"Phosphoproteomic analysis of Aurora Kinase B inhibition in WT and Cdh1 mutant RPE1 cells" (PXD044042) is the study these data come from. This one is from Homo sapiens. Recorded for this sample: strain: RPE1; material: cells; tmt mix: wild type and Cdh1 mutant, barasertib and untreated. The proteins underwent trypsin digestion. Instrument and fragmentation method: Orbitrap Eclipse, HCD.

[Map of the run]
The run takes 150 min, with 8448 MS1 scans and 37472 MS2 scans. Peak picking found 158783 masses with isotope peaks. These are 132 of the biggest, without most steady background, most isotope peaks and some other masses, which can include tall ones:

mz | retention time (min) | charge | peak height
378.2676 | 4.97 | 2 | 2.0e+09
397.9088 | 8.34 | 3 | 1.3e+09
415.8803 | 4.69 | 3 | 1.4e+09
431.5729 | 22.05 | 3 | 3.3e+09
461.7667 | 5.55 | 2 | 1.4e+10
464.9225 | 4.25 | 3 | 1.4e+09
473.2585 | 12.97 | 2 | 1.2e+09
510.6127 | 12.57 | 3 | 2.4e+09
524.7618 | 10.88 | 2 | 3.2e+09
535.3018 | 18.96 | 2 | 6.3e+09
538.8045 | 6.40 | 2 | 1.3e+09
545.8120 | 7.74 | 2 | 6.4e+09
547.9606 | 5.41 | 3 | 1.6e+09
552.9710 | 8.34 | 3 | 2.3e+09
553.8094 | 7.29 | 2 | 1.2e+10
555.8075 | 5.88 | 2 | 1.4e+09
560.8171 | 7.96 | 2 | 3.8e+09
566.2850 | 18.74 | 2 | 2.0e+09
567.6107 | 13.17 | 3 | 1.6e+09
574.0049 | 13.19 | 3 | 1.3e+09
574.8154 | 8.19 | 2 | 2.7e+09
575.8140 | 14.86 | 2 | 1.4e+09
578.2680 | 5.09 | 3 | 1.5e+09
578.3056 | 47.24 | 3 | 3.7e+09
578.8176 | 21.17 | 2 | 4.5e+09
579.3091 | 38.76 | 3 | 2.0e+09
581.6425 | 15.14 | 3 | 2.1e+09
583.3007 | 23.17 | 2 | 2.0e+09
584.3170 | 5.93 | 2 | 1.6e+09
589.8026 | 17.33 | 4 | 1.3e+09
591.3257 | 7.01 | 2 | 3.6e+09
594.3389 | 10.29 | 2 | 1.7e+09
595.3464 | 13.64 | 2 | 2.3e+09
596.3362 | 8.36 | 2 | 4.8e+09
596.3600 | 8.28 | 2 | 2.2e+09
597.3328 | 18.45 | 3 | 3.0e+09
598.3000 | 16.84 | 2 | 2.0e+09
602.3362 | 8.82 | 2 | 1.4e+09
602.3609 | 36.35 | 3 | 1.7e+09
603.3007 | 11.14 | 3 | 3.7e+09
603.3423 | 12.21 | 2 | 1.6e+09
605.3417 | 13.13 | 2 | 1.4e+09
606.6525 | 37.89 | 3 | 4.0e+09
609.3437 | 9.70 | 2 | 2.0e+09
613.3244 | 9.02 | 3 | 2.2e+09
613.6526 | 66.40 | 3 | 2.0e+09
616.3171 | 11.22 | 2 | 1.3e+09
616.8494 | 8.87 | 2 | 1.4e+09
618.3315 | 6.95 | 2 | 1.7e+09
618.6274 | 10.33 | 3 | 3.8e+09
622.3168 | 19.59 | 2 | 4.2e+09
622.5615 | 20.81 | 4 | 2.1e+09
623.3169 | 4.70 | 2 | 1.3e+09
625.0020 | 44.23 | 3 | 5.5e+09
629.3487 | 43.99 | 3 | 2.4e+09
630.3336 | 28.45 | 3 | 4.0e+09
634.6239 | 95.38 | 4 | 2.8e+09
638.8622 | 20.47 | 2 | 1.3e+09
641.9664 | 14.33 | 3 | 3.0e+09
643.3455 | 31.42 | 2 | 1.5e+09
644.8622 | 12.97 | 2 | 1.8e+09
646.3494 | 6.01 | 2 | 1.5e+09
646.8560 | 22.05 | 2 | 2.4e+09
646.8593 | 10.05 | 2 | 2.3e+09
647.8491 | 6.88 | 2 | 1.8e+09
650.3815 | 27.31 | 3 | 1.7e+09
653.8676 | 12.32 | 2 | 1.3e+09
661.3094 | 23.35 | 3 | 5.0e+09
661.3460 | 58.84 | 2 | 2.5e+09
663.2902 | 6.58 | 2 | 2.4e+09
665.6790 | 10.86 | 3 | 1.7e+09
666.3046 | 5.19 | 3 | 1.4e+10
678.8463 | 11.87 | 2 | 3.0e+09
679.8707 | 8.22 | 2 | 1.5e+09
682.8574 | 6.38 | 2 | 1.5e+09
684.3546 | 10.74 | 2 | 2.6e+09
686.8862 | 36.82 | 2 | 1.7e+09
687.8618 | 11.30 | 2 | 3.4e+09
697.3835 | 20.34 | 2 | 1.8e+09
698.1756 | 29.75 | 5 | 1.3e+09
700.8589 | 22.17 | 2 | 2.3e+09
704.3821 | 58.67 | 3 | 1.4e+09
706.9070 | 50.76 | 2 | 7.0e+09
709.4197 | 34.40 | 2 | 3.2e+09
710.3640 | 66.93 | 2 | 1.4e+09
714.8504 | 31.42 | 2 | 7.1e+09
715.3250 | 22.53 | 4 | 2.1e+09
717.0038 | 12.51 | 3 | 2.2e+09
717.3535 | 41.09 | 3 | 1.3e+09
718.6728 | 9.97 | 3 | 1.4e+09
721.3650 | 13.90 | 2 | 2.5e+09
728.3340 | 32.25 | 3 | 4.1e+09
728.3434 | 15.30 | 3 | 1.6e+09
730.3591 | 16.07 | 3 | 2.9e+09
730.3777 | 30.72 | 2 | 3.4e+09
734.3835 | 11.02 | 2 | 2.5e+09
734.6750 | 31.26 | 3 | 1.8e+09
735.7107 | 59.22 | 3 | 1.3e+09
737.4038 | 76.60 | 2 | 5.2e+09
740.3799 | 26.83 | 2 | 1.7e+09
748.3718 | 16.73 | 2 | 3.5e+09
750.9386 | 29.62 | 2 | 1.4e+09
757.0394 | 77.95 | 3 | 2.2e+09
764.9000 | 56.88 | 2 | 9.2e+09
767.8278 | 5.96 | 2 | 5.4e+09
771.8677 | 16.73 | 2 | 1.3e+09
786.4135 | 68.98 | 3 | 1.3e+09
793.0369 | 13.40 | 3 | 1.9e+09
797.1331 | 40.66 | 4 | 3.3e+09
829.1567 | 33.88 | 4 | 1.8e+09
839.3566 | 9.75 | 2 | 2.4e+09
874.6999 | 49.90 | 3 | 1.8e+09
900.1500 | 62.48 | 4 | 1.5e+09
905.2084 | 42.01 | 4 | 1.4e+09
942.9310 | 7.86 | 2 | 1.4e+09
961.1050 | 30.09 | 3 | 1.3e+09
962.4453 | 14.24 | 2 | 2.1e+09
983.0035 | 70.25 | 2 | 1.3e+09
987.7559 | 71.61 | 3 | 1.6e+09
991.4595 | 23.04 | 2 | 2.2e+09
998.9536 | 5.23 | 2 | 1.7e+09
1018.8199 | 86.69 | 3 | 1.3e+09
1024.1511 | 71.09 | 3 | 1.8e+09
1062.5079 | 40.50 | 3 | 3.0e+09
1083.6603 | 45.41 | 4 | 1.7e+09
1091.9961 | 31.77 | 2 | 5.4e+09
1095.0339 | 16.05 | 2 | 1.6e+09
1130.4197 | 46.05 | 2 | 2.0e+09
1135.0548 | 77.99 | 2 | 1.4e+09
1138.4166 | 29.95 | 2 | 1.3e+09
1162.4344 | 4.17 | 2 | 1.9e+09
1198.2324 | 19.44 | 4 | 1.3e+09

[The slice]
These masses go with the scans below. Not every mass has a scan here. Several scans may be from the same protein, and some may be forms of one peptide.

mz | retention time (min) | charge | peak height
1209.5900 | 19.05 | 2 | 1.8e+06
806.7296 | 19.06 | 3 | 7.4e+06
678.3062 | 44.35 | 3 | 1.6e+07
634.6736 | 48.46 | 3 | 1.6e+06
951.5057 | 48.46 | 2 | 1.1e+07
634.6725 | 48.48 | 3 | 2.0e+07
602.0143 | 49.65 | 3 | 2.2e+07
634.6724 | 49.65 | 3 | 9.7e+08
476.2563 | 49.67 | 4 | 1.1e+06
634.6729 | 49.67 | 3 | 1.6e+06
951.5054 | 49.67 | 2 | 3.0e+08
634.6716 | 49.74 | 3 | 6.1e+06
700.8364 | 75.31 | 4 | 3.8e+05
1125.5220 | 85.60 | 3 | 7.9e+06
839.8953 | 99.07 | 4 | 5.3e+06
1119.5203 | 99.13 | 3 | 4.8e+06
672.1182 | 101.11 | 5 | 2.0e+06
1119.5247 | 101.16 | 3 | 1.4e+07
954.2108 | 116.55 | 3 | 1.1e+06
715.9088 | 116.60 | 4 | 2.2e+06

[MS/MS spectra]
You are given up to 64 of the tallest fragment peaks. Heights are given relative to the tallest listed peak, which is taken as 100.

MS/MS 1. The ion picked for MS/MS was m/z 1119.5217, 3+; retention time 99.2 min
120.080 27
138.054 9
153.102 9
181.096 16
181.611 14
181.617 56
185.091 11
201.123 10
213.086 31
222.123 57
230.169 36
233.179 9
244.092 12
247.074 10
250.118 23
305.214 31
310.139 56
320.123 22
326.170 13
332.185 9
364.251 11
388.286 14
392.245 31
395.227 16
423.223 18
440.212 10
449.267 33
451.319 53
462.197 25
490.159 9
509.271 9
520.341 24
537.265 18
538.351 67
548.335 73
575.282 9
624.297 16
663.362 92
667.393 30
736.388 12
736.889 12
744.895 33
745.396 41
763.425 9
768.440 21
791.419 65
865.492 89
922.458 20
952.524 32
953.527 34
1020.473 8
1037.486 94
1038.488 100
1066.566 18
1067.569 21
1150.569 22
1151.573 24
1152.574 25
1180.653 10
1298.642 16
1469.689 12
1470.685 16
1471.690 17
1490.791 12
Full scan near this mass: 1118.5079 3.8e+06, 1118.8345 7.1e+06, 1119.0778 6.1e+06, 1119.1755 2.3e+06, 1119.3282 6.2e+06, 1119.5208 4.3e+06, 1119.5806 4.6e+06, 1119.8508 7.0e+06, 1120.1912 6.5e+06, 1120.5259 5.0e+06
Candidates, best first: {"(tmtpro)-SGVDQMDLFGDMST(ph)PPDLNSPTESK(tmtpro)": 0.65, "(tmtpro)-SGVDQMDLFGDMS(ph)TPPDLNSPTESK(tmtpro)": 0.35}
These differ only in where the modification sits.
Identified fragments (first sequence): y1 at 451.32, y2 at 538.35, y3 at 667.39, y4 at 768.44, y5 at 865.49, y6 at 952.52, y7 at 1066.57, y11(2+) at 744.90, b1 at 392.25, b2 at 449.27, b3 at 548.34, b4 at 663.36, b5 at 791.42, b6 at 922.46, b7 at 1037.49, b8 at 1150.57, b11 at 1469.69, y11-NH3(2+) at 736.39, a1 at 364.25, a3 at 520.34, a5 at 763.43, internal-SP at 185.09, internal-PD at 213.09, internal-DQ at 244.09, internal-MD at 247.07, internal-PPD at 310.14, internal-FGD at 320.12, internal-PDL at 326.17, internal-PPDL at 423.22, internal-PDLN at 440.21, internal-DQMD at 490.16, internal-PPDLN at 537.27, internal-PPDLNS at 624.30, F immonium at 120.08, cleaved tag at 305.21, y11-NH3(2+) isotope at 736.89, y11(2+) isotope at 745.40, y6 isotope at 953.53, b7 isotope at 1038.49, y7 isotope at 1067.57, b8 isotope at 1151.57, b8 2nd isotope at 1152.57, b11 isotope at 1470.69, b11 2nd isotope at 1471.69

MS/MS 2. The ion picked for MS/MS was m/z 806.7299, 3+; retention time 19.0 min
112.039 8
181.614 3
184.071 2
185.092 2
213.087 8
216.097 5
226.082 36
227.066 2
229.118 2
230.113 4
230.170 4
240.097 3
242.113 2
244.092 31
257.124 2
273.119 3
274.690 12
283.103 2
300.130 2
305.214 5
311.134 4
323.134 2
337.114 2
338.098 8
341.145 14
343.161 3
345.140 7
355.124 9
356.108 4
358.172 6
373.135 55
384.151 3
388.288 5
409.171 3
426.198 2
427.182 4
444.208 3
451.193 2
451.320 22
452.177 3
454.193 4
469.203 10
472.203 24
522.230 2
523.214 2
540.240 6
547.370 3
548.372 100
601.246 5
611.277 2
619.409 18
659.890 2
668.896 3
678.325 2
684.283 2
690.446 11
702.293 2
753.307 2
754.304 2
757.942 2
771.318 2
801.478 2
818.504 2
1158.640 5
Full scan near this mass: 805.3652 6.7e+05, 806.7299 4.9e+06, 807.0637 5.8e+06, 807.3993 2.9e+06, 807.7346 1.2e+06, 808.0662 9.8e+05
Candidates, best first: {"(ac)-SNEVETSATNGQPDQQAAPK(tmtpro)": 0.99}
Identified fragments: y1 at 451.32, y2 at 548.37, y2(2+) at 274.69, y3 at 619.41, y4 at 690.45, y5 at 818.50, y8 at 1158.64, b2 at 244.09, b3 at 373.14, b4 at 472.20, b5 at 601.25, b6 at 702.29, y5-NH3 at 801.48, b2-H2O at 226.08, b2-NH3 at 227.07, b3-H2O at 355.12, b3-NH3 at 356.11, b4-H2O at 454.19, b6-H2O at 684.28, b7-H2O at 771.32, a2 at 216.10, a3 at 345.14, a4 at 444.21, internal-PD-CO at 185.09, internal-PD at 213.09, internal-EV at 229.12, internal-QQ at 257.12, internal-TNG at 273.12, internal-NGQ at 300.13, internal-QPD at 341.15, internal-NEV at 343.16, internal-QPDQ at 469.20, internal-PDQQA at 540.24, internal-PDQQAA at 611.28, cleaved tag at 305.21

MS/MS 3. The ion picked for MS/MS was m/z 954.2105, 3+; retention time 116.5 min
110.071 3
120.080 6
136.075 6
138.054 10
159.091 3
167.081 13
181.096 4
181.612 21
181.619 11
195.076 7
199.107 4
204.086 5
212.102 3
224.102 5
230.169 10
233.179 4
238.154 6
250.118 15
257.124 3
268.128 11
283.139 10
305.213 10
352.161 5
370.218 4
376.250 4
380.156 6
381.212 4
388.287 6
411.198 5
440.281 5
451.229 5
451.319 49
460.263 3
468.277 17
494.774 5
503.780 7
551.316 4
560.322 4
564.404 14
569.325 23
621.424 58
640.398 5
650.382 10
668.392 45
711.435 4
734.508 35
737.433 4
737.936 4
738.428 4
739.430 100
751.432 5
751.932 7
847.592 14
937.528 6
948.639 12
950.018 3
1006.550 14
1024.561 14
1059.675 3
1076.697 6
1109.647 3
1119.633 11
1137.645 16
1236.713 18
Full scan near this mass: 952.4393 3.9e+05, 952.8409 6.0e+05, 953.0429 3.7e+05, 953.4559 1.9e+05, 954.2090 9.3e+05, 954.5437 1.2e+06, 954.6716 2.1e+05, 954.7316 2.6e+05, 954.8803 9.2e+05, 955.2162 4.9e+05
Candidates, best first: {"(tmtpro)-YTVAPTSLVVS(ph)PGQQTLLGLK(tmtpro)": 0.99}
Identified fragments: y1 at 451.32, y2 at 564.40, y3 at 621.42, y4 at 734.51, y5 at 847.59, y6 at 948.64, y7 at 1076.70, b1 at 468.28, b2 at 569.33, b3 at 668.39, b4 at 739.43, b6 at 937.53, b7 at 1024.56, b8 at 1137.65, b9 at 1236.71, y7-NH3 at 1059.68, b2-H2O at 551.32, b3-H2O at 650.38, b7-H2O at 1006.55, b8-H2O at 1119.63, a1 at 440.28, a3 at 640.40, a4 at 711.44, a8 at 1109.65, internal-PT-H2O at 181.10, internal-PT at 199.11, internal-QQ at 257.12, internal-PGQ at 283.14, internal-PGQQ at 411.20, Y immonium at 136.08, cleaved tag at 305.21

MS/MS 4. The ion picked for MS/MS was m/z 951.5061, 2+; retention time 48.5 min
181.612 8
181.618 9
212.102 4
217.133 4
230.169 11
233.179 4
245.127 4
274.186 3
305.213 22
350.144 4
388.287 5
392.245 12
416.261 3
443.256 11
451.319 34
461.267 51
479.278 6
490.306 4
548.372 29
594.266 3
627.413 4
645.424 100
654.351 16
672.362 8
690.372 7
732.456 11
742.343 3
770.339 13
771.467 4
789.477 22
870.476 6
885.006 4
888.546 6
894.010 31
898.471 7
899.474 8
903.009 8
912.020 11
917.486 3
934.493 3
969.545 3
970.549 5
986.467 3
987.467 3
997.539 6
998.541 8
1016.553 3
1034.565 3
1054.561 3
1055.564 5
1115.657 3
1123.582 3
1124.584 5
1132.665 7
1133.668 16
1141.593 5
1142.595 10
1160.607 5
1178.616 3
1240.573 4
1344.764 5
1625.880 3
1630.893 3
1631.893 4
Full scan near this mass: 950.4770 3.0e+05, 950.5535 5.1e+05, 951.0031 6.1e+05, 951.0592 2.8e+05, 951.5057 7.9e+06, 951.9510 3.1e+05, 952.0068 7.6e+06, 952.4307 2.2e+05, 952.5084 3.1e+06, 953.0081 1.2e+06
Candidates, best first: {"(tmtpro)-SS(ph)PNPFVGSPPK(tmtpro)": 0.99}
Identified fragments: y1 at 451.32, y2 at 548.37, y3 at 645.42, y4 at 732.46, y5 at 789.48, y6 at 888.55, y8 at 1132.67, b1 at 392.25, b4 at 770.34, y3-H2O at 627.41, y5-H2O at 771.47, b2-H3PO4 at 461.27, b4-H3PO4 at 672.36, a4 at 742.34, internal-PN at 212.10, internal-PF-CO at 217.13, internal-PF at 245.13, cleaved tag at 305.21

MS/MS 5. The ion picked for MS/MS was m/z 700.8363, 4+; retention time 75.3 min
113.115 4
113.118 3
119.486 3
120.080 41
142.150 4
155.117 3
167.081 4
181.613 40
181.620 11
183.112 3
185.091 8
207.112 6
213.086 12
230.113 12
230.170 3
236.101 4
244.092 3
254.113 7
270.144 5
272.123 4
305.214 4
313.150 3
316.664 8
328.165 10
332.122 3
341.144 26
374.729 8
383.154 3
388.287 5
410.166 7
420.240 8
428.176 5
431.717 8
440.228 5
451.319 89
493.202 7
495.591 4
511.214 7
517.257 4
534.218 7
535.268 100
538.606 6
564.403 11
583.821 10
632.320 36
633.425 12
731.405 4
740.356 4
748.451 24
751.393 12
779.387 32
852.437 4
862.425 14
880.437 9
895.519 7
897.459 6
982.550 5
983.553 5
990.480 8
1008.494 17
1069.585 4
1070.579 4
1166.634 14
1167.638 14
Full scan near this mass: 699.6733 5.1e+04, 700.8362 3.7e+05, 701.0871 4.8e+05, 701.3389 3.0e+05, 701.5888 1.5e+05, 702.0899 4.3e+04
Candidates, best first: {"(tmtpro)-DDPFTQPDQSTPSSFDS(ph)LK(tmtpro)": 0.99}
Identified fragments: y1 at 451.32, y2 at 564.40, y3 at 731.41, b1 at 420.24, b2 at 535.27, b3 at 632.32, b4 at 779.39, b5 at 880.44, b6 at 1008.49, y3-H3PO4 at 633.43, y4-H3PO4 at 748.45, y4-H3PO4(2+) at 374.73, y5-H3PO4 at 895.52, y6-H3PO4 at 982.55, y7-H3PO4 at 1069.59, y8-H3PO4 at 1166.63, y8-H3PO4(2+) at 583.82, b2-H2O at 517.26, b5-H2O at 862.43, b6-H2O at 990.48, a4 at 751.39, a5 at 852.44, internal-PS-H2O at 167.08, internal-PS at 185.09, internal-DP at 213.09, internal-TQ at 230.11, internal-DQ at 244.09, internal-PSS-H2O at 254.11, internal-PSS at 272.12, internal-QPD at 341.14, internal-PDQS at 428.18, internal-PSSFD at 534.22, F immonium at 120.08, cleaved tag at 305.21, y6-H3PO4 isotope at 983.55, y7-H3PO4 isotope at 1070.58, y8-H3PO4 isotope at 1167.64

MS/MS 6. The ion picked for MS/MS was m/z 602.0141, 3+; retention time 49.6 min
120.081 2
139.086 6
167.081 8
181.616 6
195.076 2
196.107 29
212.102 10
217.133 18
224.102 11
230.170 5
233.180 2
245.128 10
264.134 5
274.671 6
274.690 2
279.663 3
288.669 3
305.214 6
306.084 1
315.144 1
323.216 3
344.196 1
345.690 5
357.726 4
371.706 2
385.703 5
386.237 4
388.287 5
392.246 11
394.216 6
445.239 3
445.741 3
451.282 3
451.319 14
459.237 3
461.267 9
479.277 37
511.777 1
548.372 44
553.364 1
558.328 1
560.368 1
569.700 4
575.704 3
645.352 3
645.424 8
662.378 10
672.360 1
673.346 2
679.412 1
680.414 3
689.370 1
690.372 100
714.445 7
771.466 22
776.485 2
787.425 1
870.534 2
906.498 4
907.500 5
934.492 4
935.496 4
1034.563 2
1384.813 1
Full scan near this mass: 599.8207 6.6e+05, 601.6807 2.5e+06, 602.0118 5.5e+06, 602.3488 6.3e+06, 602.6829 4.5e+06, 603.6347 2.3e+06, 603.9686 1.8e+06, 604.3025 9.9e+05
Relative to scan 4, this peptide measures about 97.98 Da lighter. Shared peaks include that scan's b1, y1, y2 and y3.
Candidates, best first: {"(tmtpro)-SSPNPFVGS(-h2o)PPK(tmtpro)": 0.90}
Identified fragments: y1 at 451.32, y2 at 548.37, y2(2+) at 274.69, y3 at 645.42, y3(2+) at 323.22, y4 at 714.45, y4(2+) at 357.73, y5 at 771.47, y5(2+) at 386.24, y6 at 870.53, b1 at 392.25, b2 at 479.28, b4 at 690.37, b5 at 787.43, b6 at 934.49, b2-H2O at 461.27, b4-H2O at 672.36, b4-NH3 at 673.35, a2 at 451.28, a4 at 662.38, a6 at 906.50, internal-S(-h2o)P-CO at 139.09, internal-S(-h2o)P at 167.08, internal-PN at 212.10, internal-PF-CO at 217.13, internal-GS(-h2o)P at 224.10, internal-PF at 245.13, internal-S(-h2o)PP at 264.13, internal-PFV at 344.20, F immonium at 120.08, cleaved tag at 305.21, b6 isotope at 935.50

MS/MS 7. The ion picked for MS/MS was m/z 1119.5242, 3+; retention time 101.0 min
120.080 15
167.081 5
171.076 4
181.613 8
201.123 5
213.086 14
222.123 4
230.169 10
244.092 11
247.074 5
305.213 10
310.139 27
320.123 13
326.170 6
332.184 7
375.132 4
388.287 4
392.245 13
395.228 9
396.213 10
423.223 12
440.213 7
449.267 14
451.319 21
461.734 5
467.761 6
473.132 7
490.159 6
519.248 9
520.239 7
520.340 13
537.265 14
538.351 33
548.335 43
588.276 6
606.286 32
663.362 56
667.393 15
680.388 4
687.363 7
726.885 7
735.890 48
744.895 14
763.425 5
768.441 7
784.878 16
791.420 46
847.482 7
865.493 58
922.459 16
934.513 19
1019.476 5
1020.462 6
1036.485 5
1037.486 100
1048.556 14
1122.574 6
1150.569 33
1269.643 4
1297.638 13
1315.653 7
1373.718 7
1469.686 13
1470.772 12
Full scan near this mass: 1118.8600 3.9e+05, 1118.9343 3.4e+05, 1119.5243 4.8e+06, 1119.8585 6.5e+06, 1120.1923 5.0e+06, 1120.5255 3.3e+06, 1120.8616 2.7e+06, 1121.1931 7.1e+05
Candidates, best first: {"(tmtpro)-SGVDQMDLFGDMSTPPDLNS(ph)PTESK(tmtpro)": 0.99}
Identified fragments: y1 at 451.32, y2 at 538.35, y3 at 667.39, y4 at 768.44, y5 at 865.49, y11(2+) at 784.88, b1 at 392.25, b2 at 449.27, b3 at 548.34, b4 at 663.36, b5 at 791.42, b6 at 922.46, b7 at 1037.49, b8 at 1150.57, b9 at 1297.64, b11 at 1469.69, y5-H2O at 847.48, y6-H3PO4 at 934.51, y6-H3PO4(2+) at 467.76, y7-H3PO4 at 1048.56, y10-H3PO4 at 1373.72, y10-H3PO4(2+) at 687.36, y11-H3PO4 at 1470.77, y11-H3PO4(2+) at 735.89, b7-H2O at 1019.48, b7-NH3 at 1020.46, a3 at 520.34, a5 at 763.43, a8 at 1122.57, a9 at 1269.64, internal-PD at 213.09, internal-DQ at 244.09, internal-MD at 247.07, internal-PPD at 310.14, internal-FGD at 320.12, internal-PDL at 326.17, internal-DQM at 375.13, internal-PPDL at 423.22, internal-PDLN at 440.21, internal-DQMD at 490.16, internal-PPDLN at 537.27, F immonium at 120.08, cleaved tag at 305.21

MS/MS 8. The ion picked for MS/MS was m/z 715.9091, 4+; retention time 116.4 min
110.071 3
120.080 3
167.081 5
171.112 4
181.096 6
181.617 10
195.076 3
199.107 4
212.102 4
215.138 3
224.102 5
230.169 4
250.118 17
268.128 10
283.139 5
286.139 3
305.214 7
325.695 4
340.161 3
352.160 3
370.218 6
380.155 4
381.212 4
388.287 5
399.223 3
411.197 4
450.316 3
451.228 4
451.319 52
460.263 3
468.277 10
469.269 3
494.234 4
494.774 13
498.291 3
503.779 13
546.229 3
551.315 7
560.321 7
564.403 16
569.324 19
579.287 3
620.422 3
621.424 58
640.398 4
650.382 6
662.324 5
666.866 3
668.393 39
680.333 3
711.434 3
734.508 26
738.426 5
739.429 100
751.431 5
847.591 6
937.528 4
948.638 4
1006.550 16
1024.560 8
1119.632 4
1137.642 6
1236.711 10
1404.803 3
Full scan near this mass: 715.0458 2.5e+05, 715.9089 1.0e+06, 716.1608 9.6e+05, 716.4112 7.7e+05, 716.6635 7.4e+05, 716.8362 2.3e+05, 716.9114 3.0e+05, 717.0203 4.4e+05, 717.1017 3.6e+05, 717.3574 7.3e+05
The same neutral mass as scan 3, in a different charge state and at about the same time. Shared peaks include that scan's b8, b9, y1, y2, y3, y4, y5 and y6.
Candidates, best first: {"(tmtpro)-YTVAPTSLVVS(ph)PGQQTLLGLK(tmtpro)": 0.98}
Identified fragments: y1 at 451.32, y2 at 564.40, y3 at 621.42, y4 at 734.51, y5 at 847.59, y6 at 948.64, b1 at 468.28, b2 at 569.32, b3 at 668.39, b4 at 739.43, b6 at 937.53, b7 at 1024.56, b8 at 1137.64, b9 at 1236.71, b2-H2O at 551.32, b3-H2O at 650.38, b7-H2O at 1006.55, b8-H2O at 1119.63, b11-H3PO4 at 1404.80, a3 at 640.40, a4 at 711.43, internal-VA at 171.11, internal-PT-H2O at 181.10, internal-PT at 199.11, internal-TL at 215.14, internal-PTS-H2O at 268.13, internal-PGQ at 283.14, internal-PTS at 286.14, internal-PTSL at 399.22, internal-PGQQ at 411.20, internal-PTSLV at 498.29, cleaved tag at 305.21

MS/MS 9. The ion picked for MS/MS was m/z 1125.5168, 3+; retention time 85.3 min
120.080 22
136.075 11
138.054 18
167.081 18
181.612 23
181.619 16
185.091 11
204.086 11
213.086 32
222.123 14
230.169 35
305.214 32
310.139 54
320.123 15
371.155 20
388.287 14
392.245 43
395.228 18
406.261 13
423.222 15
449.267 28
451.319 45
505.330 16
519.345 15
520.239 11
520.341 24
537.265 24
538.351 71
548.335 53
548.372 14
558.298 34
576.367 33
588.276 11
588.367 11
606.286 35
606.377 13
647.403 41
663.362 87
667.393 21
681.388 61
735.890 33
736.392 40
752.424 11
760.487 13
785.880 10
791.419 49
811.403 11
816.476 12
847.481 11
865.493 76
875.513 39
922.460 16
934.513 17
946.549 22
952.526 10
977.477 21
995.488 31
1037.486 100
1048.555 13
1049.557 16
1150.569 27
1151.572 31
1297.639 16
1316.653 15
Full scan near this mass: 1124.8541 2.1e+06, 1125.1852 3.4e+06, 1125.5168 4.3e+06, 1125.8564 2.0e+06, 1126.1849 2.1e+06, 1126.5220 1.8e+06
Candidates, best first: {"(tmtpro)-SGVDQMDLFGDM(ox)STPPDLNS(ph)PTESK(tmtpro) selected as M+2": 0.85}
Identified fragments: y1 at 451.32, y2 at 538.35, y3 at 667.39, y5 at 865.49, b1 at 392.25, b2 at 449.27, b3 at 548.34, b4 at 663.36, b5 at 791.42, b6 at 922.46, b7 at 1037.49, b8 at 1150.57, b9 at 1297.64, y5-H2O at 847.48, y6-H3PO4 at 934.51, y7-H3PO4 at 1048.56, y11-H3PO4(2+) at 735.89, a3 at 520.34, internal-PD-CO at 185.09, internal-PD at 213.09, internal-PPD at 310.14, internal-FGD at 320.12, internal-PPDL at 423.22, internal-PPDLN at 537.27, F immonium at 120.08, cleaved tag at 305.21, y11-H3PO4(2+) isotope at 736.39, y7-H3PO4 isotope at 1049.56, b8 isotope at 1151.57

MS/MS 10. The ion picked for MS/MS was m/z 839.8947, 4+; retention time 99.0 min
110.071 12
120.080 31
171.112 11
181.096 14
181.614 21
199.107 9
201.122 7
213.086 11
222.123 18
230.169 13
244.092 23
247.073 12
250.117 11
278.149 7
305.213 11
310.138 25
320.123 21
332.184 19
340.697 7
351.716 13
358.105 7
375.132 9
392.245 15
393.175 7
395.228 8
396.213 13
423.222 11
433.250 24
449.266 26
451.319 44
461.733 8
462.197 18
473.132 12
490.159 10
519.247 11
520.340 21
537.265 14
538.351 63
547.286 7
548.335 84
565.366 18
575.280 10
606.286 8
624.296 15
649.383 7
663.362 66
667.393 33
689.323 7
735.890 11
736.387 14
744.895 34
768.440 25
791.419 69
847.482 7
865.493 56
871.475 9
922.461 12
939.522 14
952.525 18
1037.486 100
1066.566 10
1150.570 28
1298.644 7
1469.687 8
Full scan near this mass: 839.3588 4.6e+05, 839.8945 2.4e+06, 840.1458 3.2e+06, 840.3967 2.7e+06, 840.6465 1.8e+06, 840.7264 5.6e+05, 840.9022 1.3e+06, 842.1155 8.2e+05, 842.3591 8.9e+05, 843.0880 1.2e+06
Same neutral mass as scan 7, at another charge, but 2 min earlier. A modification may sit on another residue here, which would move the fragments between the two sites. The peaks in common include scan 7's b7, b8, b11, y1, y2, y3, y4 and y5.
Candidates, best first: {"(tmtpro)-SGVDQMDLFGDMST(ph)PPDLNSPTESK(tmtpro)": 0.65, "(tmtpro)-SGVDQMDLFGDMS(ph)TPPDLNSPTESK(tmtpro)": 0.35}
These differ only in where the modification sits.
Identified fragments (first sequence): y1 at 451.32, y2 at 538.35, y3 at 667.39, y4 at 768.44, y5 at 865.49, y5(2+) at 433.25, y6 at 952.53, y7 at 1066.57, y11(2+) at 744.90, b1 at 392.25, b2 at 449.27, b3 at 548.34, b4 at 663.36, b5 at 791.42, b6 at 922.46, b7 at 1037.49, b8 at 1150.57, b11 at 1469.69, y3-H2O at 649.38, y5-H2O at 847.48, y11-H2O(2+) at 735.89, y11-NH3(2+) at 736.39, a3 at 520.34, internal-PT-CO at 171.11, internal-PT-H2O at 181.10, internal-PT at 199.11, internal-PD at 213.09, internal-DQ at 244.09, internal-MD at 247.07, internal-PPD at 310.14, internal-FGD at 320.12, internal-DQM at 375.13, internal-PPDL at 423.22, internal-DQMD at 490.16, internal-PPDLN at 537.27, internal-PPDLNS at 624.30, F immonium at 120.08, cleaved tag at 305.21

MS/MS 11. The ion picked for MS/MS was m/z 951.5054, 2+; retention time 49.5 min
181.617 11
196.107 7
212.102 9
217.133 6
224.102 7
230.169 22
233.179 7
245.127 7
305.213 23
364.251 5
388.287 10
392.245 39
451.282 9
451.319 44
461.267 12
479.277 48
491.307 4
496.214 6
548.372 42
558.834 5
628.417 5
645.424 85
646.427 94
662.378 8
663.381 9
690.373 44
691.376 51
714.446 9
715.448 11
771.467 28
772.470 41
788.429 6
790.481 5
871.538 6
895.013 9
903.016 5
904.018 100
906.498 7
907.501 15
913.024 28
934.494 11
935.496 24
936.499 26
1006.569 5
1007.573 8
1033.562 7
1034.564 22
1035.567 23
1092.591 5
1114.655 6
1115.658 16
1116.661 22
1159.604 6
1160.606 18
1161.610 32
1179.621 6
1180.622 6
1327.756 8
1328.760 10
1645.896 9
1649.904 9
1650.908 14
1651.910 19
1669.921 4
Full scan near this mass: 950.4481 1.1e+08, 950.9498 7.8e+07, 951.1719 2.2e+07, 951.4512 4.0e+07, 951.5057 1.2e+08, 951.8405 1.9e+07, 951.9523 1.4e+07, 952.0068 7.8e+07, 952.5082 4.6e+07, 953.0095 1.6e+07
Same precursor as scan 4. A modification may sit on another residue here, which would move the fragments between the two sites. Shared peaks include that scan's b1, y1, y2 and y3.
Candidates, best first: {"(tmtpro)-SSPNPFVGS(ph)PPK(tmtpro)": 0.99}
Identified fragments: y1 at 451.32, y2 at 548.37, y3 at 645.42, b1 at 392.25, b2 at 479.28, b4 at 690.37, b6 at 934.49, b7 at 1033.56, y4-H3PO4 at 714.45, y5-H3PO4 at 771.47, y8-H3PO4 at 1114.66, y10-H3PO4(2+) at 663.38, b2-H2O at 461.27, b9-H3PO4 at 1159.60, a1 at 364.25, a2 at 451.28, a4 at 662.38, a6 at 906.50, cleaved tag at 305.21

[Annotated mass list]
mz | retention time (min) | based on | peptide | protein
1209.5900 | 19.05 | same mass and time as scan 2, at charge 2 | (ac)-SNEVETSATNGQPDQQAAPK(tmtpro) | DAB2
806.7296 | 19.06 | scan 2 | (ac)-SNEVETSATNGQPDQQAAPK(tmtpro) | DAB2
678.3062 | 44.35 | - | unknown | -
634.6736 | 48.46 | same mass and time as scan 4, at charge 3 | (tmtpro)-SS(ph)PNPFVGSPPK(tmtpro) | DAB2
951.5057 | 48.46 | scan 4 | (tmtpro)-SS(ph)PNPFVGSPPK(tmtpro) | DAB2
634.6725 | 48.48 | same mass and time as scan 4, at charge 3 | (tmtpro)-SS(ph)PNPFVGSPPK(tmtpro) | DAB2
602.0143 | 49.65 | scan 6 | (tmtpro)-SSPNPFVGS(-h2o)PPK(tmtpro) | DAB2
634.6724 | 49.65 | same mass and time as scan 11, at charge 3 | (tmtpro)-SSPNPFVGS(ph)PPK(tmtpro) | DAB2
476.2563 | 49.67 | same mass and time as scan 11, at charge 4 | (tmtpro)-SSPNPFVGS(ph)PPK(tmtpro) | DAB2
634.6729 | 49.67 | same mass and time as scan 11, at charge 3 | (tmtpro)-SSPNPFVGS(ph)PPK(tmtpro) | DAB2
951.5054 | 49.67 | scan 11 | (tmtpro)-SSPNPFVGS(ph)PPK(tmtpro) | DAB2
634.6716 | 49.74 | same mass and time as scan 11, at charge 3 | (tmtpro)-SSPNPFVGS(ph)PPK(tmtpro) | DAB2
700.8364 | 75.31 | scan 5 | (tmtpro)-DDPFTQPDQSTPSSFDS(ph)LK(tmtpro) | DAB2
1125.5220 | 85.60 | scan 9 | (tmtpro)-SGVDQMDLFGDM(ox)STPPDLNS(ph)PTESK(tmtpro) selected as M+2 | DAB2
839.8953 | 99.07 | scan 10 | (tmtpro)-SGVDQMDLFGDMST(ph)PPDLNSPTESK(tmtpro) (site uncertain) | DAB2
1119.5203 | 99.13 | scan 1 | (tmtpro)-SGVDQMDLFGDMST(ph)PPDLNSPTESK(tmtpro) (site uncertain) | DAB2
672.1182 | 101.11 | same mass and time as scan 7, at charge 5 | (tmtpro)-SGVDQMDLFGDMSTPPDLNS(ph)PTESK(tmtpro) | DAB2
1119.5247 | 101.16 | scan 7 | (tmtpro)-SGVDQMDLFGDMSTPPDLNS(ph)PTESK(tmtpro) | DAB2
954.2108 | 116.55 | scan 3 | (tmtpro)-YTVAPTSLVVS(ph)PGQQTLLGLK(tmtpro) | TMEM209
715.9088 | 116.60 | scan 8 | (tmtpro)-YTVAPTSLVVS(ph)PGQQTLLGLK(tmtpro) | TMEM209

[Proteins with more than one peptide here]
- Scans 1, 2, 4, 5, 6, 7, 9, 10 and 11: 4 peptides of Disabled homolog 2 (DAB2, P98082). These scans cover residues 2-21, 208-232, 297-315 and 393-404 of its 770 residues.